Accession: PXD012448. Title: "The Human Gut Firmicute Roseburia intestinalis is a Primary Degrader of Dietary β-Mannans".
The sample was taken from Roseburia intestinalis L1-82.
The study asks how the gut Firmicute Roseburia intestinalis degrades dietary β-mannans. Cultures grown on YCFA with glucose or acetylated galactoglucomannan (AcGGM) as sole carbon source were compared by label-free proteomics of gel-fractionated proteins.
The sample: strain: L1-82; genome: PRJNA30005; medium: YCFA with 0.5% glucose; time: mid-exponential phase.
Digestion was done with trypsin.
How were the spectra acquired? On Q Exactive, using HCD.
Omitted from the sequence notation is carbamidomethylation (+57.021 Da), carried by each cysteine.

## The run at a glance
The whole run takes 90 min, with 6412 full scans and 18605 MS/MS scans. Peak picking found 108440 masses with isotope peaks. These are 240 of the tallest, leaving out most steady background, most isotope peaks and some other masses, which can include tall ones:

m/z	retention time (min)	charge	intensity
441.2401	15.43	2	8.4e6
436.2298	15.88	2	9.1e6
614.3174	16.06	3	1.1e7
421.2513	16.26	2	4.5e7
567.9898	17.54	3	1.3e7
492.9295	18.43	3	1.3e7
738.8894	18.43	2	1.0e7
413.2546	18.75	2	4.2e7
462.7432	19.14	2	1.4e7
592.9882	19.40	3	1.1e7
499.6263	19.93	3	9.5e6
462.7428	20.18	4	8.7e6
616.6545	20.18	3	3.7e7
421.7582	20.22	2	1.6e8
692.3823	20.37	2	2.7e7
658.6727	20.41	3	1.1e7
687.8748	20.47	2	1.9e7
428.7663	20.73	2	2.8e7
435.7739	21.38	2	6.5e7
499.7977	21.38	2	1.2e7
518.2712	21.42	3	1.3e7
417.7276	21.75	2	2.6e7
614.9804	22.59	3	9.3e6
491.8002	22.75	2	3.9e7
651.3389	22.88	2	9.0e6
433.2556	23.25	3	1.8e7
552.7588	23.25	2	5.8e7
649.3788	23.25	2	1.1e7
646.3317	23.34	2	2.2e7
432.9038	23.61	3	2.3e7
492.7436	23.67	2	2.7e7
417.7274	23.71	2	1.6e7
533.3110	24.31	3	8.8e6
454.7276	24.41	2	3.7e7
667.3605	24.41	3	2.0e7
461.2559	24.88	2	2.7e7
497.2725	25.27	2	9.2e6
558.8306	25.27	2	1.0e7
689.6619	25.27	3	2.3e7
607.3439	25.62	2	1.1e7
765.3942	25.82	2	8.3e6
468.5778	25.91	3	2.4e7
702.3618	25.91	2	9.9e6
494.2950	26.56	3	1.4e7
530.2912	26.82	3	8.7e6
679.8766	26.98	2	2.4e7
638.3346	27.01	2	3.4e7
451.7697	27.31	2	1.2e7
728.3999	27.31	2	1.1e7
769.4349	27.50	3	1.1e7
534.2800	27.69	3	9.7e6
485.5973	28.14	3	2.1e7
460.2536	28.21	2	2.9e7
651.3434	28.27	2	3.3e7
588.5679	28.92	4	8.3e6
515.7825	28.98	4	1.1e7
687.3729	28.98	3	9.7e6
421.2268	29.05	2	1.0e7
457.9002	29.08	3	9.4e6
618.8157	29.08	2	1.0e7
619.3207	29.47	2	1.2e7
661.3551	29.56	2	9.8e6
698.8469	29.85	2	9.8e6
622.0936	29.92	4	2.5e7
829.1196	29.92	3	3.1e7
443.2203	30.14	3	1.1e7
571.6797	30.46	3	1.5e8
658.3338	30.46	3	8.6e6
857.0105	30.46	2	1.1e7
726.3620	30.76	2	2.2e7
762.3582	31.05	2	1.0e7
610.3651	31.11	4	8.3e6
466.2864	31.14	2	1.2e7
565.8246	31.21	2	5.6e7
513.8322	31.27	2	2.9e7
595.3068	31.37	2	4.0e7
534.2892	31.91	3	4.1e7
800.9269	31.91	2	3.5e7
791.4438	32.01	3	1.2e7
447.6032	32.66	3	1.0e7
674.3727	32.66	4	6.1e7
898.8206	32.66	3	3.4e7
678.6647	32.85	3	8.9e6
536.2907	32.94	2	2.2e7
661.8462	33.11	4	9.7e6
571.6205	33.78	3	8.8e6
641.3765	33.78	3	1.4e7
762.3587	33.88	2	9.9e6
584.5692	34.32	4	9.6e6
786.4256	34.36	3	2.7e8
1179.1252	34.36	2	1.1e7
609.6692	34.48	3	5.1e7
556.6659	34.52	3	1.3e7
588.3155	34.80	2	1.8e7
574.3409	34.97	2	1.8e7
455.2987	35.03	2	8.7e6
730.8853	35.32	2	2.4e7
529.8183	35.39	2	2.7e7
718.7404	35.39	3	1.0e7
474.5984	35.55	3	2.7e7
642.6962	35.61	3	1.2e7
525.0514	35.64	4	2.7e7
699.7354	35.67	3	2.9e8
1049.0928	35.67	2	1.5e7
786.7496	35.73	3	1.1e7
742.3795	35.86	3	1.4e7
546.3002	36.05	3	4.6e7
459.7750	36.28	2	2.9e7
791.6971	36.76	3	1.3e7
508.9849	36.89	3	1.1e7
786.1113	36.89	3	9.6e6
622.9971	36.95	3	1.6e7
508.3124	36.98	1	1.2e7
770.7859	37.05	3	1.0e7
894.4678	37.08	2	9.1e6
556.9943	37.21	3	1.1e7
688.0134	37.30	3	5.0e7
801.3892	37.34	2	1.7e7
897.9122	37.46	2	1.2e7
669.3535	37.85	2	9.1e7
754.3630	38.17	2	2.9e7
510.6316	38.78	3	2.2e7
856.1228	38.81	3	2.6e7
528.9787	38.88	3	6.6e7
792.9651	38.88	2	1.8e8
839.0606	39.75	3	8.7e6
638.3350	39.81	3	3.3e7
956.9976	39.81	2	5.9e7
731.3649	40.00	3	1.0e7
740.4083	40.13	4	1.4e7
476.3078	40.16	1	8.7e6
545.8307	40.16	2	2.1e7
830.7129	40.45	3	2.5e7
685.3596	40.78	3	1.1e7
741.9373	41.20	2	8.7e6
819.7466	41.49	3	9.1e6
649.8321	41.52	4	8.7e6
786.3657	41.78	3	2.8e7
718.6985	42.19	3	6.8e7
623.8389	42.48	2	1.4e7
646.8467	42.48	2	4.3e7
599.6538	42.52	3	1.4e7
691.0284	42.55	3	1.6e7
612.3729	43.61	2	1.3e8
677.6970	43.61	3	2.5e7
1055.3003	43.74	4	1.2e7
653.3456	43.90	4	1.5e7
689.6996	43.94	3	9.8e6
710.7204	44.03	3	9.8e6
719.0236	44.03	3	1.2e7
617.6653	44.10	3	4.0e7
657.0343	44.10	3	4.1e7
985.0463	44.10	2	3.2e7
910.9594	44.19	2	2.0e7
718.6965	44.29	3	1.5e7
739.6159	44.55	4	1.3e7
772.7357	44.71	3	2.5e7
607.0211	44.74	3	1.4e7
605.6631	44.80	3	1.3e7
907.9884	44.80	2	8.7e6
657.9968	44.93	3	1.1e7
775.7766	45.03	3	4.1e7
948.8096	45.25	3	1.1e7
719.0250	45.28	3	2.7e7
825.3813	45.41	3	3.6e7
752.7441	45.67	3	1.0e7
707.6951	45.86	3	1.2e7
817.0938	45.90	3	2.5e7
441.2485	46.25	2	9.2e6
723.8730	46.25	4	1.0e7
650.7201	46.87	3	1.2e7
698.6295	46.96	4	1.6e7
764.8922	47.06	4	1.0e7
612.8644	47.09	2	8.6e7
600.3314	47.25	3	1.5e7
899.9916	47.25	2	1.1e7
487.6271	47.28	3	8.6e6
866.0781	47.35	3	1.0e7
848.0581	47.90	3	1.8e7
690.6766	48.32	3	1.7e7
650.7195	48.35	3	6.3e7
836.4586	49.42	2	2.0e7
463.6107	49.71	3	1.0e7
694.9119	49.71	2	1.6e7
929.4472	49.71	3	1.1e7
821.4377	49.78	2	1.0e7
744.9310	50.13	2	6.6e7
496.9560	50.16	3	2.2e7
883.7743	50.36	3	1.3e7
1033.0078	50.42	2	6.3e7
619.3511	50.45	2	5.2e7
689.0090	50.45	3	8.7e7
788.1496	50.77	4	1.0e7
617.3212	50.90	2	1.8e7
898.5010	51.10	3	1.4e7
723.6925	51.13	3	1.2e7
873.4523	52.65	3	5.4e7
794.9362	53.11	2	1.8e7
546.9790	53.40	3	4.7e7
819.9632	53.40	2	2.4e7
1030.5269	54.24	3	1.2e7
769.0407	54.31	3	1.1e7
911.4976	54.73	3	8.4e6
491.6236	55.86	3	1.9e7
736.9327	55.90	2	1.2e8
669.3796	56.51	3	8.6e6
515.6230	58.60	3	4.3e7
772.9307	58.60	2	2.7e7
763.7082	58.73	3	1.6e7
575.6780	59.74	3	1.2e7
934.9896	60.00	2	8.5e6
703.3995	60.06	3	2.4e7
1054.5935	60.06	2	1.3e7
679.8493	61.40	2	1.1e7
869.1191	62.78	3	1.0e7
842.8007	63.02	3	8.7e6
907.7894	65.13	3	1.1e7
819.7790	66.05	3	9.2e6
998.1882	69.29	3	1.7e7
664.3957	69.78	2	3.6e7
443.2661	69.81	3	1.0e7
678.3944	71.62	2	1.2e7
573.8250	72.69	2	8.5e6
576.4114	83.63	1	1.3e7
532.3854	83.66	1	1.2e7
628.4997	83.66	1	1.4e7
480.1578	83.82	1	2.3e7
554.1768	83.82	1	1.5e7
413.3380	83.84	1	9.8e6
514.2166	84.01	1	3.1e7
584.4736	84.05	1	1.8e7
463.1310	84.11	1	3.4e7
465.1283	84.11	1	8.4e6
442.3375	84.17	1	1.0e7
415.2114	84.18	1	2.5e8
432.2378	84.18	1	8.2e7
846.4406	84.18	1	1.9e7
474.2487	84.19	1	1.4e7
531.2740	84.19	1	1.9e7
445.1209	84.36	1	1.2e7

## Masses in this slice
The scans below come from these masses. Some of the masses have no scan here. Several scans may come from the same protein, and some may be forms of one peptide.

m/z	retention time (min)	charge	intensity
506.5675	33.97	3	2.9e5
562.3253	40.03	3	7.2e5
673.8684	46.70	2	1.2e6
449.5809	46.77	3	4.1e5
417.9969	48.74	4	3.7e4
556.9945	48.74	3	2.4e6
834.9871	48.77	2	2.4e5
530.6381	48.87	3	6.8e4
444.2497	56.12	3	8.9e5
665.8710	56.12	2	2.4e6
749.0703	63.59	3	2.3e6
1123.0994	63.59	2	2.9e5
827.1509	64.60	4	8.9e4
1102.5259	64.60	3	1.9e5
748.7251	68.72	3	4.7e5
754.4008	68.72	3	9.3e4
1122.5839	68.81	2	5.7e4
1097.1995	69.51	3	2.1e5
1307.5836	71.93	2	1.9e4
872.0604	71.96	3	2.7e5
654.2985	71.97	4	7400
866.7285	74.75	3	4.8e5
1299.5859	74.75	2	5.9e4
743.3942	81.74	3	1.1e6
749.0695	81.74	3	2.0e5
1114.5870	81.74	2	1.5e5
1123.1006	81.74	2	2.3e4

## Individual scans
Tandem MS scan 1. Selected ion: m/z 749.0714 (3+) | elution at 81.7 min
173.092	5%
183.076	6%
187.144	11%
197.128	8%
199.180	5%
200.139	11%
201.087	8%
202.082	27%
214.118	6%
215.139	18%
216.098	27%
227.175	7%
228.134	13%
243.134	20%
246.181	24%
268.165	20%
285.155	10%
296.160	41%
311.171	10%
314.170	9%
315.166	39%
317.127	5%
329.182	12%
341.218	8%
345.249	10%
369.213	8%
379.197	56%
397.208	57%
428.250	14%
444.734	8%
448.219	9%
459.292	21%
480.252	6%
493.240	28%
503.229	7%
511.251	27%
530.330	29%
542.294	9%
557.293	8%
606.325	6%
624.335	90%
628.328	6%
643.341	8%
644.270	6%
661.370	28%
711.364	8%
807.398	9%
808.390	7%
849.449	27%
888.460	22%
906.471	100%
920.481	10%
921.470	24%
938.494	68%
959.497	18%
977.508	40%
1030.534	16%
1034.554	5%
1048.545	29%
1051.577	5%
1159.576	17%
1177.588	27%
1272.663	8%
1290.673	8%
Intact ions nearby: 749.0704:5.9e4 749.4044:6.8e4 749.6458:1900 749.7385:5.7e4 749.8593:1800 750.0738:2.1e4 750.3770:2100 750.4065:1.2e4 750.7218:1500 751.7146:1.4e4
Identified fragments: 246.18: y2; 345.25: y3; 459.29: y4; 530.33: y5; 661.37: y6; 849.45: y8; 906.47: y9; 977.51: y10; 1048.55: y11; 1177.59: y12; 1290.67: y13; 888.46: y9-H2O; 444.73: y9-H2O 2+; 959.50: y10-H2O; 480.25: y10-H2O 2+; 1030.53: y11-H2O; 1159.58: y12-H2O; 1272.66: y13-H2O; 183.08: b2-NH3; 296.16: b3-NH3; 397.21: b4-NH3; 511.25: b5-NH3; 624.34: b6-NH3; 711.36: b7-NH3; 938.49: b9-NH3; 1051.58: b10-NH3; 173.09: int(EA-CO); 187.14: int(LT-CO); 197.13: int(LT-H2O); 199.18: int(LL-CO); 200.14: int(NL-CO); 201.09: int(EA); 202.08: int(SN); 214.12: int(NV); 215.14: int(LT); 216.10: int(TN); 227.18: int(LL); 228.13: int(NL); 243.13: int(LE); 285.16: int(ANV); 311.17: int(LTN-H2O); 314.17: int(LEA); 315.17: int(NLS); 317.13: int(MAN); 329.18: int(LTN); 341.22: int(NLL); 428.25: int(LSNL)
Proposed sequence: QALTNLSNLLEAAGTSMANVVK
Reliability: 0.99
From: Putative endoribonuclease L-PSP (RIL182_00607, C7G5B3)

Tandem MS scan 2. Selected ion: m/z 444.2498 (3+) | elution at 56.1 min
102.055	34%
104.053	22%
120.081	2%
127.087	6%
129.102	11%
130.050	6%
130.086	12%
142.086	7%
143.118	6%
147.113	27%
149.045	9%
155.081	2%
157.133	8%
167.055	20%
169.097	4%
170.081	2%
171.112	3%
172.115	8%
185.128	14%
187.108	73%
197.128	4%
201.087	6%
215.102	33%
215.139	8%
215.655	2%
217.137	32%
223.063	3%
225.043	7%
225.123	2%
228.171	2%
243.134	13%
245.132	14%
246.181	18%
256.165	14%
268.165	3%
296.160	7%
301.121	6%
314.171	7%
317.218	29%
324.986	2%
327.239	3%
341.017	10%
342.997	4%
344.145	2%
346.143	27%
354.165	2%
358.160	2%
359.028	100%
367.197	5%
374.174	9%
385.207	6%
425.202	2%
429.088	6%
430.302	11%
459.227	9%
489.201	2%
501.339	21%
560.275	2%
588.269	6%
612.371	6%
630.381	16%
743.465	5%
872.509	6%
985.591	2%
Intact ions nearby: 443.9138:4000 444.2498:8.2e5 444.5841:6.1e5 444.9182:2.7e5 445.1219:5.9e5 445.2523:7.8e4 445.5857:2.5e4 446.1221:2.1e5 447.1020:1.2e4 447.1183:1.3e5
Identified fragments: 147.11: y1; 246.18: y2; 317.22: y3; 430.30: y4; 215.66: y4 2+; 501.34: y5; 630.38: y6; 743.47: y7; 872.51: y8; 985.59: y9; 215.10: b2; 346.14: b3; 459.23: b4; 588.27: b5; 129.10: y1-H2O; 130.09: y1-NH3; 228.17: y2-H2O; 612.37: y6-H2O; 187.11: a2; 560.28: a5; 143.12: int(AV-CO); 157.13: int(AI-CO); 171.11: int(AV); 185.13: int(AI); 201.09: int(EA); 215.14: int(LE-CO); 217.14: int(ML-CO); 225.12: int(LE-H2O); 243.13: int(LE); 245.13: int(ML); 256.17: int(AIA); 296.16: int(IEA-H2O); 314.17: int(IEA); 374.17: int(MLE); 385.21: int(EAIA); 102.06: Imm-E; 104.05: Imm-M
Proposed sequence: DVMLEIEAIAVK
Reliability: 0.99
From: Putative endoribonuclease L-PSP (RIL182_00607, C7G5B3)

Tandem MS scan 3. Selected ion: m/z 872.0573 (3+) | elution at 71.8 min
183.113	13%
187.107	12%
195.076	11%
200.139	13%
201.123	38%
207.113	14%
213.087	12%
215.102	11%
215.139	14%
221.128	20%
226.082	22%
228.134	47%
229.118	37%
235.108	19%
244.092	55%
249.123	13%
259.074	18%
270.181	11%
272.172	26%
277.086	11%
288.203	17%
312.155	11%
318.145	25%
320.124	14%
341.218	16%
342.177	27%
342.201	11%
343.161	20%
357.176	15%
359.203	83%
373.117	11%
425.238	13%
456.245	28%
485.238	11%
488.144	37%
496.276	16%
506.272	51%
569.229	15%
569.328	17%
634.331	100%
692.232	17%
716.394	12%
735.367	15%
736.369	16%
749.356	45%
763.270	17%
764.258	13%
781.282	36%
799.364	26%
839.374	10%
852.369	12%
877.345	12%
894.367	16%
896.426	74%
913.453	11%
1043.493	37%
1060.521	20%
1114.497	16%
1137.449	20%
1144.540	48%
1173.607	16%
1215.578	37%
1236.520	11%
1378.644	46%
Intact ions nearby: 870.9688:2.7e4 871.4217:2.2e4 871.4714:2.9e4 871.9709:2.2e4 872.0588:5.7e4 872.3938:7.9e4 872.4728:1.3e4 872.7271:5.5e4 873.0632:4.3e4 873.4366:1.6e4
Identified fragments: 359.20: y3; 506.27: y4; 634.33: y6; 749.36: y7; 896.43: y8; 1043.49: y9; 1144.54: y10; 1215.58: y11; 1378.64: y12; 277.09: b2; 781.28: b7; 894.37: b8; 1137.45: b10; 1236.52: b11; 342.18: y3-NH3; 213.09: b2-CH4SO; 259.07: b2-H2O; 373.12: b3-H2O; 488.14: b4-H2O; 692.23: b6-H2O; 763.27: b7-H2O; 764.26: b7-NH3; 877.35: b8-NH3; 200.14: int(IN-CO); 201.12: int(EV-CO); 207.11: int(YA-CO); 221.13: int(TF-CO); 226.08: int(NE-H2O); 228.13: int(IN); 229.12: int(EV); 235.11: int(YA); 244.09: int(NE); 249.12: int(TF); 320.12: int(DFG); 343.16: int(NEV); 357.18: int(INE); 456.25: int(INEV)
Proposed sequence: EM(+15.99)NDFGAINEVYATFFDGAFPSR
Reliability: 0.99
From: Putative endoribonuclease L-PSP (RIL182_00607, C7G5B3)

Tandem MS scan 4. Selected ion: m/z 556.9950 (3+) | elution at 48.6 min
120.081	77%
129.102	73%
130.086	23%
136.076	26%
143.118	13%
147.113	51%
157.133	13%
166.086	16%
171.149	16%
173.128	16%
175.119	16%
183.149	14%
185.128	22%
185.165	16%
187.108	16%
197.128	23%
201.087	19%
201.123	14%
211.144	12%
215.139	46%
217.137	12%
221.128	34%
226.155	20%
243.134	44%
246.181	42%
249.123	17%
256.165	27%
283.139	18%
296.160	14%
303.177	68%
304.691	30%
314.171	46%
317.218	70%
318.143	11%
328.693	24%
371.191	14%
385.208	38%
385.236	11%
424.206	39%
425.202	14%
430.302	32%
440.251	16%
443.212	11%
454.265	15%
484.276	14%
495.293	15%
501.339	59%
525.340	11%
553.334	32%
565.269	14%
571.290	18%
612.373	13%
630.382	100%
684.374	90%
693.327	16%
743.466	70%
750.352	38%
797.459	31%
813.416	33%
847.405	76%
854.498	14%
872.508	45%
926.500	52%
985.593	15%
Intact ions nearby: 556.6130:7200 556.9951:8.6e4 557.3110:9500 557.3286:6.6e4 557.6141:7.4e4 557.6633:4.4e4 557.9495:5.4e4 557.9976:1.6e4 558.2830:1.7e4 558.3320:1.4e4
Against scan 2, this peptide measures about 338.24 Da heavier. Recurring here: scan 2's y2, y3, y4, y5, y6, y7, y8 and y9. Moved by the same mass: scan 2's b2 to 553.33 (b5 here), b3 to 684.37 (b6 here), b4 to 797.46 (b7 here), b5 to 926.50 (b8 here).
Identified fragments: 147.11: y1; 246.18: y2; 317.22: y3; 430.30: y4; 501.34: y5; 630.38: y6; 743.47: y7; 872.51: y8; 985.59: y9; 211.14: b2; 454.27: b4; 553.33: b5; 684.37: b6; 797.46: b7; 926.50: b8; 129.10: y1-H2O; 130.09: y1-NH3; 612.37: y6-H2O; 854.50: y8-H2O; 183.15: a2; 525.34: a5; 157.13: int(AI-CO); 185.13: int(AI); 201.09: int(EA); 215.14: int(LE-CO); 226.16: int(PK); 243.13: int(LE); 256.17: int(AIA); 296.16: int(IEA-H2O); 314.17: int(IEA); 385.21: int(EAIA); 440.25: int(PKDV); 443.21: int(EIEA); 571.29: int(PKDVM)
Proposed sequence: LPKDVMLEIEAIAVK
Reliability: 0.99
From: Putative endoribonuclease L-PSP (RIL182_00607, C7G5B3)
Likely co-fragmented peptide: TFSVEFLPGQFDQR, charge 3, m/z 557.61; its peaks: 175.12: y1; 249.12: b2; 303.18: y2; 565.27: y4; 693.33: y5; 750.35: y6; 847.41: y7

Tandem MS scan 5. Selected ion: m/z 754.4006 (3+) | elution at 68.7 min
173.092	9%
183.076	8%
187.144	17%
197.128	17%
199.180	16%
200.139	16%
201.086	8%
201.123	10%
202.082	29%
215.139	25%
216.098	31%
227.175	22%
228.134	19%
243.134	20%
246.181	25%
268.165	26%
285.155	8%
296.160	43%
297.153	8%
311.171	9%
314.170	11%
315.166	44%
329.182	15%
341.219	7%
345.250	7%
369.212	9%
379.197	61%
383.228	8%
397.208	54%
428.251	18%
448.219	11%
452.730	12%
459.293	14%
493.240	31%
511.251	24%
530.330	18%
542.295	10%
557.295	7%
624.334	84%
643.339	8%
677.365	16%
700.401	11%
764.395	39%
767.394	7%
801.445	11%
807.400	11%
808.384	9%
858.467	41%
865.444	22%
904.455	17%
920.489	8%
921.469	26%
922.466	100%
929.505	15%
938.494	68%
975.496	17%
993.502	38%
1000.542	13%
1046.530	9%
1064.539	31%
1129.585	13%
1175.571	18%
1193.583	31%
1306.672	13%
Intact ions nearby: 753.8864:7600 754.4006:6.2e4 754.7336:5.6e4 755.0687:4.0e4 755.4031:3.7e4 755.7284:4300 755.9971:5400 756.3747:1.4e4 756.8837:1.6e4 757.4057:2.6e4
Relative to scan 1, this peptide measures about 15.99 Da heavier. Shared peaks include that scan's y2, y3, y4 and y5. Shifted by that mass: scan 1's y6 to 677.37, y8 to 865.44, y9 to 922.47, y10 to 993.50, y11 to 1064.54.
Identified fragments: 246.18: y2; 345.25: y3; 459.29: y4; 530.33: y5; 677.37: y6; 764.40: y7; 865.44: y8; 922.47: y9; 993.50: y10; 1064.54: y11; 1193.58: y12; 1306.67: y13; 767.39: y15 2+; 700.40: y7-CH4SO; 801.45: y8-CH4SO; 858.47: y9-CH4SO; 904.46: y9-H2O; 452.73: y9-H2O 2+; 929.51: y10-CH4SO; 975.50: y10-H2O; 1000.54: y11-CH4SO; 1046.53: y11-H2O; 1129.59: y12-CH4SO; 1175.57: y12-H2O; 183.08: b2-NH3; 296.16: b3-NH3; 397.21: b4-NH3; 511.25: b5-NH3; 624.33: b6-NH3; 938.49: b9-NH3; 173.09: int(EA-CO); 187.14: int(LT-CO); 197.13: int(LT-H2O); 199.18: int(LL-CO); 200.14: int(NL-CO); 201.09: int(EA); 201.12: int(LS); 202.08: int(SN); 215.14: int(LT); 216.10: int(TN); 227.18: int(LL); 228.13: int(NL); 243.13: int(LE); 285.16: int(ANV); 297.15: int(NLS-H2O); 311.17: int(LTN-H2O); 314.17: int(LEA); 315.17: int(NLS); 329.18: int(LTN); 341.22: int(NLL); 428.25: int(LSNL)
Proposed sequence: QALTNLSNLLEAAGTSM(+15.99)ANVVK
Reliability: 0.99
From: Putative endoribonuclease L-PSP (RIL182_00607, C7G5B3)

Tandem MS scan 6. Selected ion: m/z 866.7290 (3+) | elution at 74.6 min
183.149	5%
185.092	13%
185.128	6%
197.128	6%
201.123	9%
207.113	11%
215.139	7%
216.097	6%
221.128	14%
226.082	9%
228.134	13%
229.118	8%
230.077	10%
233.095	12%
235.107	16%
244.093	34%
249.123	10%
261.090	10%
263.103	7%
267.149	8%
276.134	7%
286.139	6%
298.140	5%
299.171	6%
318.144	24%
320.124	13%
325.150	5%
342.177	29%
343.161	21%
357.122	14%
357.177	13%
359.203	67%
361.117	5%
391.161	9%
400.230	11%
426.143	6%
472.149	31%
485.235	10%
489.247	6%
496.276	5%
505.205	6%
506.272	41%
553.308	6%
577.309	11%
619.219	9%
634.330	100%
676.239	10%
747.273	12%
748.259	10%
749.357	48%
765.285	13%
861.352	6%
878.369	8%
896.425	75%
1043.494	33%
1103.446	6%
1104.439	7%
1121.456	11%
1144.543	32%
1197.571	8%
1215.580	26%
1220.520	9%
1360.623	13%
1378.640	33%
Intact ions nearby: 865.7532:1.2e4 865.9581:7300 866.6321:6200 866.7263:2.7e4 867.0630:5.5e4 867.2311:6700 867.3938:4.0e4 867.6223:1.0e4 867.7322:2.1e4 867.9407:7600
Relative to scan 3, the neutral mass is about 15.98 Da lighter. The peaks in common include that scan's y4, y6, y7, y8, y9, y10, y11 and y12. Moved by the same mass: that scan's b7 to 765.29, b8 to 878.37, b10 to 1121.46, b11 to 1220.52.
Identified fragments: 359.20: y3; 506.27: y4; 577.31: y5; 634.33: y6; 749.36: y7; 896.43: y8; 1043.49: y9; 1144.54: y10; 1215.58: y11; 1378.64: y12; 261.09: b2; 765.29: b7; 878.37: b8; 1121.46: b10; 1220.52: b11; 342.18: y3-NH3; 489.25: y4-NH3; 1197.57: y11-H2O; 1360.62: y12-H2O; 357.12: b3-H2O; 472.15: b4-H2O; 619.22: b5-H2O; 676.24: b6-H2O; 747.27: b7-H2O; 748.26: b7-NH3; 861.35: b8-NH3; 1103.45: b10-H2O; 1104.44: b10-NH3; 233.10: a2; 185.09: int(PS); 185.13: int(AI); 201.12: int(EV-CO); 207.11: int(YA-CO); 216.10: int(NE-CO); 221.13: int(TF-CO); 226.08: int(NE-H2O); 228.13: int(IN); 229.12: int(EV); 230.08: int(ND); 235.11: int(YA); 244.09: int(NE); 249.12: int(TF); 263.10: int(DF); 276.13: int(FGA); 299.17: int(AIN); 320.12: int(DFG); 325.15: int(NEV-H2O); 343.16: int(NEV); 357.18: int(INE); 361.12: int(MND); 391.16: int(DFGA)
Proposed sequence: EMNDFGAINEVYATFFDGAFPSR
Reliability: 0.99
From: Putative endoribonuclease L-PSP (RIL182_00607, C7G5B3)

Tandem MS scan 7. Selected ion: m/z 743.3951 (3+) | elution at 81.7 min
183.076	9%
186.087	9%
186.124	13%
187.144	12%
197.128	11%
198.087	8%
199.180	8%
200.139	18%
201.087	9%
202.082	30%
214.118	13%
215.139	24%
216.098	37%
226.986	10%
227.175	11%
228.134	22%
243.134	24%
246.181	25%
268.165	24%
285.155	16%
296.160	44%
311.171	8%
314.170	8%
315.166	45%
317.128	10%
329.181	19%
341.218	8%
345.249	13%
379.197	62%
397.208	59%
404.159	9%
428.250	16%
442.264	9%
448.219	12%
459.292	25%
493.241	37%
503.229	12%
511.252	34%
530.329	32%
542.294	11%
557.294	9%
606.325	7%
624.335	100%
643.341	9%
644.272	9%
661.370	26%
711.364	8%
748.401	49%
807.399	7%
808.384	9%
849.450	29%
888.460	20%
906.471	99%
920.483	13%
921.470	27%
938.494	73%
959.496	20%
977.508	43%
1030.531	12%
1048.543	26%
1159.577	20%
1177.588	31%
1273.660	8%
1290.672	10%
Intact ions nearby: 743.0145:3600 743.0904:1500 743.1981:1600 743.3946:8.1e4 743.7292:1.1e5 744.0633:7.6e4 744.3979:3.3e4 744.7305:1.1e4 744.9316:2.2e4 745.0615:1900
Compared with scan 1, the neutral mass is about 17.03 Da lighter. The peaks in common include scan 1's y5, y6, y8, y9, y10, y11, y12 and y13.
Identified fragments: 246.18: y2; 345.25: y3; 459.29: y4; 530.33: y5; 661.37: y6; 748.40: y7; 849.45: y8; 906.47: y9; 977.51: y10; 1048.54: y11; 1177.59: y12; 1290.67: y13; 183.08: b2; 296.16: b3; 397.21: b4; 511.25: b5; 624.34: b6; 711.36: b7; 938.49: b9; 442.26: y4-NH3; 888.46: y9-H2O; 959.50: y10-H2O; 1030.53: y11-H2O; 1159.58: y12-H2O; 379.20: b4-H2O; 493.24: b5-H2O; 606.33: b6-H2O; 807.40: b8-H2O; 808.38: b8-NH3; 920.48: b9-H2O; 921.47: b9-NH3; 268.17: a3; 186.09: int(AN); 186.12: int(NV-CO); 187.14: int(LT-CO); 197.13: int(LT-H2O); 198.09: int(TN-H2O); 199.18: int(LL-CO); 200.14: int(NL-CO); 201.09: int(EA); 202.08: int(SN); 214.12: int(NV); 215.14: int(LT); 216.10: int(TN); 227.18: int(LL); 228.13: int(NL); 243.13: int(LE); 285.16: int(ANV); 311.17: int(LTN-H2O); 314.17: int(LEA); 315.17: int(NLS); 317.13: int(MAN); 329.18: int(LTN); 341.22: int(NLL); 404.16: int(SMAN); 428.25: int(LSNL)
Proposed sequence: (-17.03)-QALTNLSNLLEAAGTSMANVVK
Reliability: 0.99
From: Putative endoribonuclease L-PSP (RIL182_00607, C7G5B3)

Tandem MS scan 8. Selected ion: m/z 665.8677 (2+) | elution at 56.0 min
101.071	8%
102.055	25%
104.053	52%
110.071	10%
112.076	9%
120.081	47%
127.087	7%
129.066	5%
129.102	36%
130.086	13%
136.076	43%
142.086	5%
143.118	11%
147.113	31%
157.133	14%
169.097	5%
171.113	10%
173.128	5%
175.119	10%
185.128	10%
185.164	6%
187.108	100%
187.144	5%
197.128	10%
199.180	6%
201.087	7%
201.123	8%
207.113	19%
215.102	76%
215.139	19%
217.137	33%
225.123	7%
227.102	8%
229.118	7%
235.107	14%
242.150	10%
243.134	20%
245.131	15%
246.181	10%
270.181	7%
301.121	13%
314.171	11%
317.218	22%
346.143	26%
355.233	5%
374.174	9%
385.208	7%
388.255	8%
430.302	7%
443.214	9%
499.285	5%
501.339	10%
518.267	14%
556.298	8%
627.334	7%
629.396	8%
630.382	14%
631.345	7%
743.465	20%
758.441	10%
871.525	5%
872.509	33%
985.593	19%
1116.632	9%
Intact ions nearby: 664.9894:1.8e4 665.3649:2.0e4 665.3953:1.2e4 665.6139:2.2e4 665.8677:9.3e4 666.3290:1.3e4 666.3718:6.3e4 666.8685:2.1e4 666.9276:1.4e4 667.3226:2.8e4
The same neutral mass as scan 2, in a different charge state and at about the same time. Recurring here: scan 2's y2, y3, y4, y5, y6, y7, y8 and y9.
Identified fragments: 147.11: y1; 246.18: y2; 317.22: y3; 430.30: y4; 501.34: y5; 630.38: y6; 743.47: y7; 872.51: y8; 985.59: y9; 1116.63: y10; 215.10: b2; 346.14: b3; 129.10: y1-H2O; 130.09: y1-NH3; 187.11: a2; 143.12: int(AV-CO); 157.13: int(AI-CO); 171.11: int(AV); 185.13: int(AI); 201.09: int(EA); 215.14: int(LE-CO); 217.14: int(ML-CO); 225.12: int(LE-H2O); 243.13: int(LE); 245.13: int(ML); 314.17: int(IEA); 355.23: int(AIAV); 374.17: int(MLE); 385.21: int(EAIA); 443.21: int(EIEA); 102.06: Imm-E; 104.05: Imm-M
Proposed sequence: DVMLEIEAIAVK
Reliability: 0.99
From: Putative endoribonuclease L-PSP (RIL182_00607, C7G5B3)

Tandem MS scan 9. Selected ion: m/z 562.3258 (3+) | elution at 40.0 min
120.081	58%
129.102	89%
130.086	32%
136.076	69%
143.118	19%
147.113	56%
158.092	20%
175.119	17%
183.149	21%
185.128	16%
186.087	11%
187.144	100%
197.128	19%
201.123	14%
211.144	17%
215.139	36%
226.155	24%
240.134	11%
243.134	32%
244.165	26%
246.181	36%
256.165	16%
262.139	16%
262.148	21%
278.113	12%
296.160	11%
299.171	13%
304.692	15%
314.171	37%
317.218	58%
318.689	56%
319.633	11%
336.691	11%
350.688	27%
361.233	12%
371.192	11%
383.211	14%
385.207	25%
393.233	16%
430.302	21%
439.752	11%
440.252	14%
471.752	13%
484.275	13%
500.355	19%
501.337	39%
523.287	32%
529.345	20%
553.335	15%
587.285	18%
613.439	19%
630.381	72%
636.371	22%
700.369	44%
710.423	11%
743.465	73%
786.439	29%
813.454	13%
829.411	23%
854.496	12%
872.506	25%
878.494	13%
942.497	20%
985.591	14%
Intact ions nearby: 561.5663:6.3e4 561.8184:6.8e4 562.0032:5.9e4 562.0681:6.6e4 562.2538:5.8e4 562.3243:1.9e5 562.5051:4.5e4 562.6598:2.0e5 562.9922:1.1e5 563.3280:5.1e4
Relative to scan 4, this peptide measures about 15.99 Da heavier. The peaks in common include scan 4's y2, y3, y4, y5, y6, y7, y8 and y9. Shifted by that mass: scan 4's b6 to 700.37, b7 to 813.45, b8 to 942.50.
Identified fragments: 147.11: y1; 246.18: y2; 317.22: y3; 430.30: y4; 501.34: y5; 630.38: y6; 743.47: y7; 872.51: y8; 985.59: y9; 786.44: y14 2+; 211.14: b2; 553.34: b5; 700.37: b6; 350.69: b6 2+; 813.45: b7; 942.50: b8; 471.75: b8 2+; 129.10: y1-H2O; 130.09: y1-NH3; 854.50: y8-H2O; 636.37: b6-CH4SO; 878.49: b8-CH4SO; 183.15: a2; 256.17: int(AIA); 296.16: int(IEA-H2O); 314.17: int(IEA); 385.21: int(EAIA); 440.25: int(PKDV); 587.29: int(PKDVM(+15.99))
Proposed sequence: LPKDVM(+15.99)LEIEAIAVK
Reliability: 0.99
From: Putative endoribonuclease L-PSP (RIL182_00607, C7G5B3)

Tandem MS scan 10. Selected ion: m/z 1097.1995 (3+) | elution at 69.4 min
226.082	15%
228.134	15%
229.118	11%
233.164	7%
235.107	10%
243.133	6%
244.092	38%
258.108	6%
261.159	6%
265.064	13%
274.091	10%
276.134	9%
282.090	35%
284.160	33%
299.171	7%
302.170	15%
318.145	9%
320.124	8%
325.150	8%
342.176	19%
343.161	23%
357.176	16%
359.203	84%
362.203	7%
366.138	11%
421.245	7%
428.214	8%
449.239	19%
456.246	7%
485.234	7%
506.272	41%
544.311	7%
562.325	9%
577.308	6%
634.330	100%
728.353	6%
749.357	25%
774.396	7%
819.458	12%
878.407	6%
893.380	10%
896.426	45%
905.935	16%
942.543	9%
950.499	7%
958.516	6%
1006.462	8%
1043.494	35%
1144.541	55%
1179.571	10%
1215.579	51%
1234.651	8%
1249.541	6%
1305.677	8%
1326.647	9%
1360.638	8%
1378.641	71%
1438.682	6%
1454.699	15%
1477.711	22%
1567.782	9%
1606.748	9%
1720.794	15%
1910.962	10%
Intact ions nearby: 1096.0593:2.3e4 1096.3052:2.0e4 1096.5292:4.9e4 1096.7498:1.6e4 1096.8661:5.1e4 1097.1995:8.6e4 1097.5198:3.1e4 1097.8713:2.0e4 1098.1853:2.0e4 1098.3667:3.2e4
Identified fragments: 359.20: y3; 506.27: y4; 577.31: y5; 634.33: y6; 749.36: y7; 896.43: y8; 1043.49: y9; 1144.54: y10; 1215.58: y11; 1378.64: y12; 1477.71: y13; 1606.75: y14; 1720.79: y15; 302.17: b3; 449.24: b4; 562.33: b5; 819.46: b7; 950.50: b8; 1179.57: b10; 1326.65: b11; 1454.70: b13; 1567.78: b14; 905.94: b16 2+; 342.18: y3-NH3; 878.41: y8-H2O; 1360.64: y12-H2O; 284.16: b3-H2O; 544.31: b5-H2O; 421.25: a4; 226.08: int(NE-H2O); 228.13: int(IN); 229.12: int(EV); 233.16: int(FI-CO); 235.11: int(YA); 244.09: int(NE); 261.16: int(FI); 276.13: int(FGA); 299.17: int(AIN); 320.12: int(DFG); 325.15: int(NEV-H2O); 343.16: int(NEV); 357.18: int(INE); 428.21: int(AINE); 456.25: int(INEV)
Proposed sequence: TTVFIKEMNDFGAINEVYATFFDGAFPSR via the M+2 peak
Reliability: 0.99
From: Putative endoribonuclease L-PSP (RIL182_00607, C7G5B3)

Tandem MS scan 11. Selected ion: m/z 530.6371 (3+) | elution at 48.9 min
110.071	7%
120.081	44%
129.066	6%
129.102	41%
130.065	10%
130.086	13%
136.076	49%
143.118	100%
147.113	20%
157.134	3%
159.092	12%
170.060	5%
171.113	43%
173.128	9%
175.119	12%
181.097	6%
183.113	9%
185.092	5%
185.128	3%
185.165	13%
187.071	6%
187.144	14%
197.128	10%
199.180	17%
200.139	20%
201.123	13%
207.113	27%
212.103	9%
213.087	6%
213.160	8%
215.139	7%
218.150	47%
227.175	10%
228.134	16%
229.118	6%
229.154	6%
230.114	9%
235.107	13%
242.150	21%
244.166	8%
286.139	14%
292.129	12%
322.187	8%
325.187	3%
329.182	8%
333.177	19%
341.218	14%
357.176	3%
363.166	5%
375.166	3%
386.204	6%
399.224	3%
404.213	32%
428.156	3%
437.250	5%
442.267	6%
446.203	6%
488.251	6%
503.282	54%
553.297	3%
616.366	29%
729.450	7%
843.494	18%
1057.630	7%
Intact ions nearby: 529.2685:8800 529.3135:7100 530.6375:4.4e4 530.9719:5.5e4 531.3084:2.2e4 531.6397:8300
Identified fragments: 147.11: y1; 218.15: y2; 333.18: y3; 404.21: y4; 503.28: y5; 616.37: y6; 729.45: y7; 843.49: y8; 1057.63: y10; 171.11: b2; 242.15: b3; 129.10: y1-H2O; 130.09: y1-NH3; 200.14: y2-H2O; 201.12: y2-NH3; 386.20: y4-H2O; 143.12: a2; 157.13: int(IA-CO); 185.13: int(IA); 185.17: int(LV-CO); 187.07: int(AD); 187.14: int(TL-CO); 197.13: int(TL-H2O); 199.18: int(LL-CO); 207.11: int(AY-CO); 212.10: int(QT-H2O); 213.16: int(LV); 215.14: int(TL); 227.18: int(LL); 228.13: int(LN); 230.11: int(QT); 235.11: int(AY); 286.14: int(VAD); 292.13: int(YQ); 329.18: int(TLN); 341.22: int(LNL); 357.18: int(VADA); 363.17: int(AYQ); 399.22: int(LVAD); 442.27: int(TLNL); 136.08: Imm-Y
Proposed sequence: GIAYQTLNLLVADAK
Reliability: 0.99
From: Acetyltransferase, GNAT family (ysnE, C7GHE5)

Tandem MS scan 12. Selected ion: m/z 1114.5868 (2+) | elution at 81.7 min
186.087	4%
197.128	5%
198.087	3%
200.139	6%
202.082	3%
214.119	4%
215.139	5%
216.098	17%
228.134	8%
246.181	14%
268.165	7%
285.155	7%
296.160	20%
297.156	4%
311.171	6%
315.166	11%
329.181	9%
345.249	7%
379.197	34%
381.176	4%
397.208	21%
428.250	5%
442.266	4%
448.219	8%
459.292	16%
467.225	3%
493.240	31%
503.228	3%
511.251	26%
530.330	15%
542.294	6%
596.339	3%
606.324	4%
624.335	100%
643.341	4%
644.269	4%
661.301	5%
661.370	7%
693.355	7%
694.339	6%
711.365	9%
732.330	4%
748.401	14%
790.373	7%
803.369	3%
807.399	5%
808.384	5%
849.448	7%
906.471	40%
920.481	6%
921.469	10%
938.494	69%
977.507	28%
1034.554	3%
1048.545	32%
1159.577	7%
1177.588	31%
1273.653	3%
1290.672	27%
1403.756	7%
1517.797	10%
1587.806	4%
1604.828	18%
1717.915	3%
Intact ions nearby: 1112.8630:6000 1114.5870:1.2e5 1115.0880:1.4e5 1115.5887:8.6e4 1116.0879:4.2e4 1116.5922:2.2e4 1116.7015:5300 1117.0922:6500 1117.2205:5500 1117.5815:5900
Same neutral mass as scan 7, in a different charge state and at about the same time. Shared peaks include that scan's y6, y7, y8, y9, y10, y11, y12 and y13.
Identified fragments: 246.18: y2; 345.25: y3; 459.29: y4; 530.33: y5; 661.37: y6; 748.40: y7; 849.45: y8; 906.47: y9; 977.51: y10; 1048.55: y11; 1177.59: y12; 1290.67: y13; 1403.76: y14; 1517.80: y15; 1604.83: y16; 1717.92: y17; 296.16: b3; 397.21: b4; 511.25: b5; 624.34: b6; 711.37: b7; 938.49: b9; 442.27: y4-NH3; 1159.58: y12-H2O; 1273.65: y13-NH3; 1587.81: y16-NH3; 379.20: b4-H2O; 493.24: b5-H2O; 606.32: b6-H2O; 693.36: b7-H2O; 694.34: b7-NH3; 807.40: b8-H2O; 808.38: b8-NH3; 920.48: b9-H2O; 921.47: b9-NH3; 1034.55: b10-NH3; 268.17: a3; 596.34: a6; 186.09: int(AN); 197.13: int(LT-H2O); 198.09: int(TN-H2O); 200.14: int(NL-CO); 202.08: int(SN); 214.12: int(NV); 215.14: int(LT); 216.10: int(TN); 228.13: int(NL); 285.16: int(ANV); 297.16: int(NLS-H2O); 311.17: int(LTN-H2O); 315.17: int(NLS); 329.18: int(LTN); 428.25: int(LSNL)
Proposed sequence: (-17.03)-QALTNLSNLLEAAGTSMANVVK
Reliability: 0.99
From: Putative endoribonuclease L-PSP (RIL182_00607, C7G5B3)

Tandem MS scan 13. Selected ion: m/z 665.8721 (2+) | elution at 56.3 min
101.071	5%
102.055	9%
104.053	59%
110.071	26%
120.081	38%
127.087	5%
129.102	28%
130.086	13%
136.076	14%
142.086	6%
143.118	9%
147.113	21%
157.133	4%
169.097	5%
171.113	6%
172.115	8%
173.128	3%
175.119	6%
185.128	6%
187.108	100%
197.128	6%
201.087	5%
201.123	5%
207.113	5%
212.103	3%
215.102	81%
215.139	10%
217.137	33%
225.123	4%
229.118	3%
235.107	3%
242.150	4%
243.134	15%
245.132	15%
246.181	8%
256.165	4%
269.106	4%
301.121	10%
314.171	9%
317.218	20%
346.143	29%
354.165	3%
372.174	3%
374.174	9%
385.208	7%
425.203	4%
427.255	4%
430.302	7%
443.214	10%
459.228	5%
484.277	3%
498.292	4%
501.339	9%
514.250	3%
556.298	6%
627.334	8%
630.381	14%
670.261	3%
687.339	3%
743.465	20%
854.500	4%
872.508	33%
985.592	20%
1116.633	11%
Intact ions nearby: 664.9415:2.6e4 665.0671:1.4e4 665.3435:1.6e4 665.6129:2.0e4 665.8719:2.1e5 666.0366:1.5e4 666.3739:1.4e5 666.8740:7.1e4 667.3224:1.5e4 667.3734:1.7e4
Same neutral mass as scan 2, at another charge and at about the same time. Shared peaks include scan 2's y2, y3, y4, y5, y6, y7, y8 and y9.
Identified fragments: 147.11: y1; 246.18: y2; 317.22: y3; 430.30: y4; 501.34: y5; 630.38: y6; 743.47: y7; 872.51: y8; 985.59: y9; 1116.63: y10; 215.10: b2; 346.14: b3; 459.23: b4; 129.10: y1-H2O; 130.09: y1-NH3; 854.50: y8-H2O; 187.11: a2; 143.12: int(AV-CO); 157.13: int(AI-CO); 171.11: int(AV); 185.13: int(AI); 201.09: int(EA); 215.14: int(LE-CO); 217.14: int(ML-CO); 225.12: int(LE-H2O); 243.13: int(LE); 245.13: int(ML); 256.17: int(AIA); 314.17: int(IEA); 354.17: int(EIE-H2O); 372.17: int(EIE); 374.17: int(MLE); 385.21: int(EAIA); 427.26: int(IEAI); 443.21: int(EIEA); 102.06: Imm-E; 104.05: Imm-M
Proposed sequence: DVMLEIEAIAVK
Reliability: 0.99
From: Putative endoribonuclease L-PSP (RIL182_00607, C7G5B3)

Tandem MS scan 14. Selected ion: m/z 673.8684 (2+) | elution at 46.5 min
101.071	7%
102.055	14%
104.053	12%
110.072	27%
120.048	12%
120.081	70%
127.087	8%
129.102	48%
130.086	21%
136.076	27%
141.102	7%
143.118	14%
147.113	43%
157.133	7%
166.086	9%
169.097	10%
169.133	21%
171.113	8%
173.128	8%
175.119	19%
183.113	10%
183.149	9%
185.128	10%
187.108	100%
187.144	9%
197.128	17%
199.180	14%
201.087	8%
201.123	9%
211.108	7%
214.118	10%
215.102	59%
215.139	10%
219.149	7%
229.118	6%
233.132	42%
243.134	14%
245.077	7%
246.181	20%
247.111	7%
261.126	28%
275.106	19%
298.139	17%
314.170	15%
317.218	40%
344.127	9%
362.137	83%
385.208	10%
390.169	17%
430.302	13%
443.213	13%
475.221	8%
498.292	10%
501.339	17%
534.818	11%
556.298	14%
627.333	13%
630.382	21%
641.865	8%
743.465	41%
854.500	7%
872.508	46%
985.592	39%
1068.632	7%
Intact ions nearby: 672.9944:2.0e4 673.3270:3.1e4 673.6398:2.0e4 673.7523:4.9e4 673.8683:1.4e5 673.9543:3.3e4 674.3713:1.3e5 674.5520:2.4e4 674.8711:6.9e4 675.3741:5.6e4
Relative to scan 13, this peptide measures about 15.99 Da heavier. Recurring here: scan 13's y2, y3, y4, y5, y6, y7, y8 and y9. Moved by the same mass: scan 13's b3 to 362.14, b4 to 475.22.
Identified fragments: 147.11: y1; 246.18: y2; 317.22: y3; 430.30: y4; 501.34: y5; 630.38: y6; 743.47: y7; 872.51: y8; 985.59: y9; 215.10: b2; 362.14: b3; 475.22: b4; 129.10: y1-H2O; 130.09: y1-NH3; 854.50: y8-H2O; 1068.63: y10-CH4SO; 298.14: b3-CH4SO; 344.13: b3-H2O; 187.11: a2; 641.87: prec-CH4SO 2+; 143.12: int(AV-CO); 157.13: int(AI-CO); 171.11: int(AV); 185.13: int(AI); 201.09: int(EA); 215.14: int(LE-CO); 233.13: int(M(+15.99)L-CO); 243.13: int(LE); 247.11: int(VM(+15.99)); 261.13: int(M(+15.99)L); 314.17: int(IEA); 385.21: int(EAIA); 390.17: int(M(+15.99)LE); 443.21: int(EIEA); 102.06: Imm-E; 104.05: Imm-M
Proposed sequence: DVM(+15.99)LEIEAIAVK
Reliability: 0.99
From: Putative endoribonuclease L-PSP (RIL182_00607, C7G5B3)

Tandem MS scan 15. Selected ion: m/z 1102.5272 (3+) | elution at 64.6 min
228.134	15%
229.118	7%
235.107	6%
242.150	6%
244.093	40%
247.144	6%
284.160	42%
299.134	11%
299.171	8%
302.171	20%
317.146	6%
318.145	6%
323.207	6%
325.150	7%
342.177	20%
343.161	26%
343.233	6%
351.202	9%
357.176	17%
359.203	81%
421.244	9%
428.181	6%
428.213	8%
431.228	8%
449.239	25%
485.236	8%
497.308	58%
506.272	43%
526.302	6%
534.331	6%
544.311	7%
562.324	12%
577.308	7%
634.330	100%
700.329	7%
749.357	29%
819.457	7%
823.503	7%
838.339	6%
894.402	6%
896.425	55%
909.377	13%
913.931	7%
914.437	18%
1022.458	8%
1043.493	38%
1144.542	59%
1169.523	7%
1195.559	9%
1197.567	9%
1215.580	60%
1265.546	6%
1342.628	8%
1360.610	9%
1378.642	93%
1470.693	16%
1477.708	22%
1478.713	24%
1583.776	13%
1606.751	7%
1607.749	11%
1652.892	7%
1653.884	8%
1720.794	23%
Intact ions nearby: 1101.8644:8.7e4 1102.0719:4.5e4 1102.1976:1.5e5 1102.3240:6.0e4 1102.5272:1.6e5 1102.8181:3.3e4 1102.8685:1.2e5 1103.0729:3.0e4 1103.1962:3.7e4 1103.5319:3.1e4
Identified fragments: 359.20: y3; 506.27: y4; 577.31: y5; 634.33: y6; 749.36: y7; 896.43: y8; 1043.49: y9; 1144.54: y10; 1215.58: y11; 1378.64: y12; 1477.71: y13; 1606.75: y14; 1720.79: y15; 302.17: b3; 449.24: b4; 562.32: b5; 819.46: b7; 1195.56: b10; 1342.63: b11; 700.33: b12 2+; 1470.69: b13; 1583.78: b14; 913.93: b16 2+; 342.18: y3-NH3; 1197.57: y11-H2O; 284.16: b3-H2O; 431.23: b4-H2O; 544.31: b5-H2O; 421.24: a4; 534.33: a5; 228.13: int(IN); 229.12: int(EV); 235.11: int(YA); 242.15: int(GAI); 244.09: int(NE); 247.14: int(VF); 299.17: int(AIN); 325.15: int(NEV-H2O); 343.16: int(NEV); 357.18: int(INE); 428.21: int(AINE); 914.44: b16 2+ isotope; 1478.71: y13 isotope; 1607.75: y14 isotope
Proposed sequence: TTVFIKEM(+15.99)NDFGAINEVYATFFDGAFPSR via the M+2 peak
Reliability: 0.95
From: Putative endoribonuclease L-PSP (RIL182_00607, C7G5B3)

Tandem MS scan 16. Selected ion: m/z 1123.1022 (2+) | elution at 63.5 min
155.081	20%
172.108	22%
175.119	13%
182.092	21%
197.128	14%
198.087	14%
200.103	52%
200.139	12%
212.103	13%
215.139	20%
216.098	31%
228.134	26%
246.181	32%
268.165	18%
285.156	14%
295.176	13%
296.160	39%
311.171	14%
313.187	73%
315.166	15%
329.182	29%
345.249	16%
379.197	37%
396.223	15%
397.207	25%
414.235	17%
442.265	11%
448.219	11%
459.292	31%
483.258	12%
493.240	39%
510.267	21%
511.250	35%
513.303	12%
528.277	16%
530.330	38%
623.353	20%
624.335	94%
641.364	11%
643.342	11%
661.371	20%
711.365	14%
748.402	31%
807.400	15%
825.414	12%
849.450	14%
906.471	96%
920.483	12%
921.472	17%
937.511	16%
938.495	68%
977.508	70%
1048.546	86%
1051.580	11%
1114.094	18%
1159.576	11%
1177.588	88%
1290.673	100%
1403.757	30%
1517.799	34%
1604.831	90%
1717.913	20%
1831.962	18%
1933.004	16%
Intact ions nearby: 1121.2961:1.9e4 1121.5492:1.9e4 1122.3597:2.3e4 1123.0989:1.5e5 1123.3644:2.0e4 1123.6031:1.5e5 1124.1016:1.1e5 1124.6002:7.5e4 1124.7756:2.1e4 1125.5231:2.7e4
Same neutral mass as scan 1, at another charge, but 18 min earlier. Shared peaks include scan 1's y5, y6, y8, y9, y10, y11, y12 and y13.
Identified fragments: 246.18: y2; 345.25: y3; 459.29: y4; 530.33: y5; 661.37: y6; 748.40: y7; 849.45: y8; 906.47: y9; 977.51: y10; 1048.55: y11; 1177.59: y12; 1290.67: y13; 1403.76: y14; 1517.80: y15; 1604.83: y16; 1717.91: y17; 1831.96: y18; 1933.00: y19; 200.10: b2; 313.19: b3; 414.24: b4; 528.28: b5; 641.36: b6; 442.27: y4-NH3; 513.30: y5-NH3; 1159.58: y12-H2O; 182.09: b2-H2O; 295.18: b3-H2O; 296.16: b3-NH3; 396.22: b4-H2O; 397.21: b4-NH3; 510.27: b5-H2O; 511.25: b5-NH3; 623.35: b6-H2O; 624.34: b6-NH3; 711.37: b7-NH3; 825.41: b8-NH3; 937.51: b9-H2O; 938.50: b9-NH3; 1051.58: b10-NH3; 172.11: a2; 1114.09: prec-H2O 2+; 197.13: int(LT-H2O); 198.09: int(TN-H2O); 200.14: int(NL-CO); 215.14: int(LT); 216.10: int(TN); 228.13: int(NL); 285.16: int(ANV); 311.17: int(LTN-H2O); 315.17: int(NLS); 329.18: int(LTN)
Proposed sequence: QALTNLSNLLEAAGTSMANVVK
Reliability: 0.99
From: Putative endoribonuclease L-PSP (RIL182_00607, C7G5B3)

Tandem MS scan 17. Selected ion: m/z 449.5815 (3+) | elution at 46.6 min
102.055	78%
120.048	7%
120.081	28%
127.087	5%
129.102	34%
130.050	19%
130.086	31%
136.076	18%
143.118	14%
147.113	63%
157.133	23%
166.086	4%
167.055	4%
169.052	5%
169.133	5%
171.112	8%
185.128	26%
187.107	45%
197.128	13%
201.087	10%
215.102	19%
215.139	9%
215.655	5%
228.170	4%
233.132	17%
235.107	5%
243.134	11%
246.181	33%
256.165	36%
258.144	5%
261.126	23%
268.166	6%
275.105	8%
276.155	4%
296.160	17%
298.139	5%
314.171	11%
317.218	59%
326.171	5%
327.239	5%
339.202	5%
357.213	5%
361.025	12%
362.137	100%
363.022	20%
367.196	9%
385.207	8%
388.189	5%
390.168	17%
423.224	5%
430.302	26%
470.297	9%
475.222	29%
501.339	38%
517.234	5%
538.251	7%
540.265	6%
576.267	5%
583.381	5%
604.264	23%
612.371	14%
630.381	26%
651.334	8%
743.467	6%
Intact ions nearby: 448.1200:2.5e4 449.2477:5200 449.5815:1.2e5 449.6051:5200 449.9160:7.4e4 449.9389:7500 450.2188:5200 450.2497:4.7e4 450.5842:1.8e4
The same neutral mass as scan 14, at another charge and at about the same time. Shared peaks include that scan's b4, y1, y2, y3, y4, y5, y6 and y7.
Identified fragments: 147.11: y1; 246.18: y2; 317.22: y3; 430.30: y4; 215.66: y4 2+; 501.34: y5; 630.38: y6; 743.47: y7; 215.10: b2; 362.14: b3; 475.22: b4; 604.26: b5; 129.10: y1-H2O; 130.09: y1-NH3; 228.17: y2-H2O; 612.37: y6-H2O; 298.14: b3-CH4SO; 540.27: b5-CH4SO; 187.11: a2; 576.27: a5; 143.12: int(AV-CO); 157.13: int(AI-CO); 171.11: int(AV); 185.13: int(AI); 201.09: int(EA); 215.14: int(LE-CO); 233.13: int(M(+15.99)L-CO); 243.13: int(LE); 256.17: int(AIA); 261.13: int(M(+15.99)L); 296.16: int(IEA-H2O); 314.17: int(IEA); 385.21: int(EAIA); 390.17: int(M(+15.99)LE); 102.06: Imm-E
Proposed sequence: DVM(+15.99)LEIEAIAVK
Reliability: 0.99
From: Putative endoribonuclease L-PSP (RIL182_00607, C7G5B3)

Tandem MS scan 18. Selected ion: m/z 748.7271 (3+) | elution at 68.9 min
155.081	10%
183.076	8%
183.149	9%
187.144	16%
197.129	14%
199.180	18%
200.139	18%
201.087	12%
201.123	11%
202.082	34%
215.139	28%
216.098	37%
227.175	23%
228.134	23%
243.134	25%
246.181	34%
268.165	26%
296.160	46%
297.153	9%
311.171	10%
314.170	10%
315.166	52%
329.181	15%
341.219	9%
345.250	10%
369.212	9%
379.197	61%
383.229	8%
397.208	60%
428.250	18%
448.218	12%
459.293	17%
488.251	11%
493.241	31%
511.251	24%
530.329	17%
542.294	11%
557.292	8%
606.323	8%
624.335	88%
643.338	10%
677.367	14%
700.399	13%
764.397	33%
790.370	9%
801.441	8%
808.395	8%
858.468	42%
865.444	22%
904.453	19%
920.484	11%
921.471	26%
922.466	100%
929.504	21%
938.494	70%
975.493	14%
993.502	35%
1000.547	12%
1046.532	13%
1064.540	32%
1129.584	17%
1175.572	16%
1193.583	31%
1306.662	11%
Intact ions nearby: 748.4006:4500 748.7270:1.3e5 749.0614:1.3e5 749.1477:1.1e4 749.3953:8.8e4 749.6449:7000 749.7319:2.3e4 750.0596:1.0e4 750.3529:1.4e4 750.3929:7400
Compared with scan 7, the neutral mass is about 16.00 Da heavier. Recurring here: that scan's b4, b5, b6, b9, y2, y3, y4 and y5. Moved by the same mass: that scan's y6 to 677.37, y7 to 764.40, y8 to 865.44, y9 to 922.47, y10 to 993.50.
Identified fragments: 246.18: y2; 345.25: y3; 459.29: y4; 530.33: y5; 677.37: y6; 764.40: y7; 865.44: y8; 922.47: y9; 993.50: y10; 1064.54: y11; 1193.58: y12; 1306.66: y13; 183.08: b2; 296.16: b3; 397.21: b4; 511.25: b5; 624.34: b6; 938.49: b9; 700.40: y7-CH4SO; 801.44: y8-CH4SO; 858.47: y9-CH4SO; 904.45: y9-H2O; 929.50: y10-CH4SO; 975.49: y10-H2O; 488.25: y10-H2O 2+; 1000.55: y11-CH4SO; 1046.53: y11-H2O; 1129.58: y12-CH4SO; 1175.57: y12-H2O; 379.20: b4-H2O; 493.24: b5-H2O; 606.32: b6-H2O; 920.48: b9-H2O; 921.47: b9-NH3; 155.08: a2; 268.17: a3; 369.21: a4; 187.14: int(LT-CO); 197.13: int(LT-H2O); 199.18: int(LL-CO); 200.14: int(NL-CO); 201.09: int(EA); 201.12: int(LS); 202.08: int(SN); 215.14: int(LT); 216.10: int(TN); 227.18: int(LL); 228.13: int(NL); 243.13: int(LE); 297.15: int(NLS-H2O); 311.17: int(LTN-H2O); 314.17: int(LEA); 315.17: int(NLS); 329.18: int(LTN); 341.22: int(NLL); 428.25: int(LSNL)
Proposed sequence: (-17.03)-QALTNLSNLLEAAGTSM(+15.99)ANVVK
Reliability: 0.99
From: Putative endoribonuclease L-PSP (RIL182_00607, C7G5B3)

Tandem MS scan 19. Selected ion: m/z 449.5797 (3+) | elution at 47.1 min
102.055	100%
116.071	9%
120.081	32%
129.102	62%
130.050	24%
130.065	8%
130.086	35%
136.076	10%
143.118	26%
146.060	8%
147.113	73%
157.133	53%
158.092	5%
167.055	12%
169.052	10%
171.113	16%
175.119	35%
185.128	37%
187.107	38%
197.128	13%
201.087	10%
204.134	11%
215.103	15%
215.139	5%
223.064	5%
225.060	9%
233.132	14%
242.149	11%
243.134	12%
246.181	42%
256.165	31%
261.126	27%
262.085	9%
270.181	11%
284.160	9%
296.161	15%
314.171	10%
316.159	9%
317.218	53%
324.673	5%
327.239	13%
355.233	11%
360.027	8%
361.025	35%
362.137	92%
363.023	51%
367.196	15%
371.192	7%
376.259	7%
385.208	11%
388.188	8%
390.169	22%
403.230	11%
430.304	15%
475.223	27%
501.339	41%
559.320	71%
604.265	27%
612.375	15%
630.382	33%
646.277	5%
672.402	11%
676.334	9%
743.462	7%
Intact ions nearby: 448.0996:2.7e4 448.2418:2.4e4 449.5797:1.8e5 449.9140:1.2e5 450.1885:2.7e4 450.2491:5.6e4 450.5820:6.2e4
The same neutral mass as scan 14, at another charge. Recurring here: that scan's b4, y1, y2, y3, y4, y5, y6 and y7.
Identified fragments: 147.11: y1; 246.18: y2; 317.22: y3; 430.30: y4; 501.34: y5; 630.38: y6; 743.46: y7; 215.10: b2; 362.14: b3; 475.22: b4; 604.27: b5; 129.10: y1-H2O; 130.09: y1-NH3; 612.38: y6-H2O; 187.11: a2; 256.17: int(AIA); 296.16: int(IEA-H2O); 314.17: int(IEA); 355.23: int(AIAV); 385.21: int(EAIA); 390.17: int(M(+15.99)LE); 102.06: Imm-E
Proposed sequence: DVM(+15.99)LEIEAIAVK
Reliability: 0.99
From: Putative endoribonuclease L-PSP (RIL182_00607, C7G5B3)
Likely co-fragmented peptide: STLM(+15.99)NIIGVLDR, charge 3, m/z 449.92; its peaks: 175.12: y1; 403.23: y3; 559.32: y5; 672.40: y6; 676.33: b6

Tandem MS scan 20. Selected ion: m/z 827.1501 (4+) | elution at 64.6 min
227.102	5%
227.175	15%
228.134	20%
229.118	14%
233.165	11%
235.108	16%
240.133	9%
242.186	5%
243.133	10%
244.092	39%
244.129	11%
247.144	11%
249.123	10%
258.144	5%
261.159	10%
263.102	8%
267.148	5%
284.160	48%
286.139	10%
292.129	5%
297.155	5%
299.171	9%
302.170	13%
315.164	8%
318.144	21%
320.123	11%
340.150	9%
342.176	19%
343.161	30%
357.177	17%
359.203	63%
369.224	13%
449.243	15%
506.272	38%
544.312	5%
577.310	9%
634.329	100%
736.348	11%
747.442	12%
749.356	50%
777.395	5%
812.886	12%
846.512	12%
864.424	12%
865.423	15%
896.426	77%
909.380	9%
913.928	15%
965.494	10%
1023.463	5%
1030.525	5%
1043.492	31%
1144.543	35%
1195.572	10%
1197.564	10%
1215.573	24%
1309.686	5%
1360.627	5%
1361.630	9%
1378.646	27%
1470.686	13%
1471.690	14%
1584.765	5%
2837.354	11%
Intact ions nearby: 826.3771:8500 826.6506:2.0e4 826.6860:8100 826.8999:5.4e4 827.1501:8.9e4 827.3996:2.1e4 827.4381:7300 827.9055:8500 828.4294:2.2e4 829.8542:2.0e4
Identified fragments: 359.20: y3; 506.27: y4; 577.31: y5; 634.33: y6; 749.36: y7; 896.43: y8; 1043.49: y9; 1144.54: y10; 1215.57: y11; 1378.65: y12; 302.17: b3; 449.24: b4; 1195.57: b10; 1470.69: b13; 913.93: b16 2+; 342.18: y3-NH3; 1197.56: y11-H2O; 1360.63: y12-H2O; 1361.63: y12-NH3; 2837.35: y25-H2O; 284.16: b3-H2O; 544.31: b5-H2O; 228.13: int(IN); 229.12: int(EV); 233.17: int(FI-CO); 235.11: int(YA); 240.13: int(KE-H2O); 242.19: int(IK); 244.09: int(NE); 247.14: int(VF); 249.12: int(TF); 258.14: int(KE); 261.16: int(FI); 263.10: int(DF); 299.17: int(AIN); 320.12: int(DFG); 343.16: int(NEV); 357.18: int(INE); 1471.69: b13 isotope
Proposed sequence: TTVFIKEM(+15.99)NDFGAINEVYATFFDGAFPSR via the M+2 peak
Reliability: 0.95
From: Putative endoribonuclease L-PSP (RIL182_00607, C7G5B3)

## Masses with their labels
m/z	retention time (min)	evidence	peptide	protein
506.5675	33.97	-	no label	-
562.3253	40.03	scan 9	LPKDVM(+15.99)LEIEAIAVK	Putative endoribonuclease L-PSP (C7G5B3)
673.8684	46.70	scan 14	DVM(+15.99)LEIEAIAVK	Putative endoribonuclease L-PSP (C7G5B3)
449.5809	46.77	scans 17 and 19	DVM(+15.99)LEIEAIAVK	Putative endoribonuclease L-PSP (C7G5B3)
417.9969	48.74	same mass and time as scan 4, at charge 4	LPKDVMLEIEAIAVK	Putative endoribonuclease L-PSP (C7G5B3)
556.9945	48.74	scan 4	LPKDVMLEIEAIAVK	Putative endoribonuclease L-PSP (C7G5B3)
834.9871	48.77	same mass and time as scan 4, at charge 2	LPKDVMLEIEAIAVK	Putative endoribonuclease L-PSP (C7G5B3)
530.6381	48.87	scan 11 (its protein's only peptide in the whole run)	GIAYQTLNLLVADAK	ysnE (rests on one peptide)
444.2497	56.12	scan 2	DVMLEIEAIAVK	Putative endoribonuclease L-PSP (C7G5B3)
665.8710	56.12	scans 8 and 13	DVMLEIEAIAVK	Putative endoribonuclease L-PSP (C7G5B3)
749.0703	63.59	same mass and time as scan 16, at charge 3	QALTNLSNLLEAAGTSMANVVK	Putative endoribonuclease L-PSP (C7G5B3)
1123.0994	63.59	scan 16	QALTNLSNLLEAAGTSMANVVK	Putative endoribonuclease L-PSP (C7G5B3)
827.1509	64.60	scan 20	TTVFIKEM(+15.99)NDFGAINEVYATFFDGAFPSR via the M+2 peak	Putative endoribonuclease L-PSP (C7G5B3)
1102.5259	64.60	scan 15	TTVFIKEM(+15.99)NDFGAINEVYATFFDGAFPSR via the M+2 peak	Putative endoribonuclease L-PSP (C7G5B3)
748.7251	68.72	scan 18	(-17.03)-QALTNLSNLLEAAGTSM(+15.99)ANVVK	Putative endoribonuclease L-PSP (C7G5B3)
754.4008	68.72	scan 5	QALTNLSNLLEAAGTSM(+15.99)ANVVK	Putative endoribonuclease L-PSP (C7G5B3)
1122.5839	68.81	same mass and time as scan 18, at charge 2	(-17.03)-QALTNLSNLLEAAGTSM(+15.99)ANVVK	Putative endoribonuclease L-PSP (C7G5B3)
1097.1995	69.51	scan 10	TTVFIKEMNDFGAINEVYATFFDGAFPSR via the M+2 peak	Putative endoribonuclease L-PSP (C7G5B3)
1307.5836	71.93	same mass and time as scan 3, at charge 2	EM(+15.99)NDFGAINEVYATFFDGAFPSR	Putative endoribonuclease L-PSP (C7G5B3)
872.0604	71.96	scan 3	EM(+15.99)NDFGAINEVYATFFDGAFPSR	Putative endoribonuclease L-PSP (C7G5B3)
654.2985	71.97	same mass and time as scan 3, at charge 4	EM(+15.99)NDFGAINEVYATFFDGAFPSR	Putative endoribonuclease L-PSP (C7G5B3)
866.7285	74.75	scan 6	EMNDFGAINEVYATFFDGAFPSR	Putative endoribonuclease L-PSP (C7G5B3)
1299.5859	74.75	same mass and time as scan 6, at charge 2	EMNDFGAINEVYATFFDGAFPSR	Putative endoribonuclease L-PSP (C7G5B3)
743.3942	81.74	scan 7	(-17.03)-QALTNLSNLLEAAGTSMANVVK	Putative endoribonuclease L-PSP (C7G5B3)
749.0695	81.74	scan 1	QALTNLSNLLEAAGTSMANVVK	Putative endoribonuclease L-PSP (C7G5B3)
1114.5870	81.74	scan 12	(-17.03)-QALTNLSNLLEAAGTSMANVVK	Putative endoribonuclease L-PSP (C7G5B3)
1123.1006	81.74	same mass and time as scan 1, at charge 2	QALTNLSNLLEAAGTSMANVVK	Putative endoribonuclease L-PSP (C7G5B3)

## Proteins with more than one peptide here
- Scans 1, 2, 3, 4, 5, 6, 7, 8, 9, 10, 12, 13, 14, 15, 16, 17, 18, 19 and 20: 5 peptides of Putative endoribonuclease L-PSP (RIL182_00607, C7G5B3). These scans cover residues 52-102 and 110-124 of its 124 residues.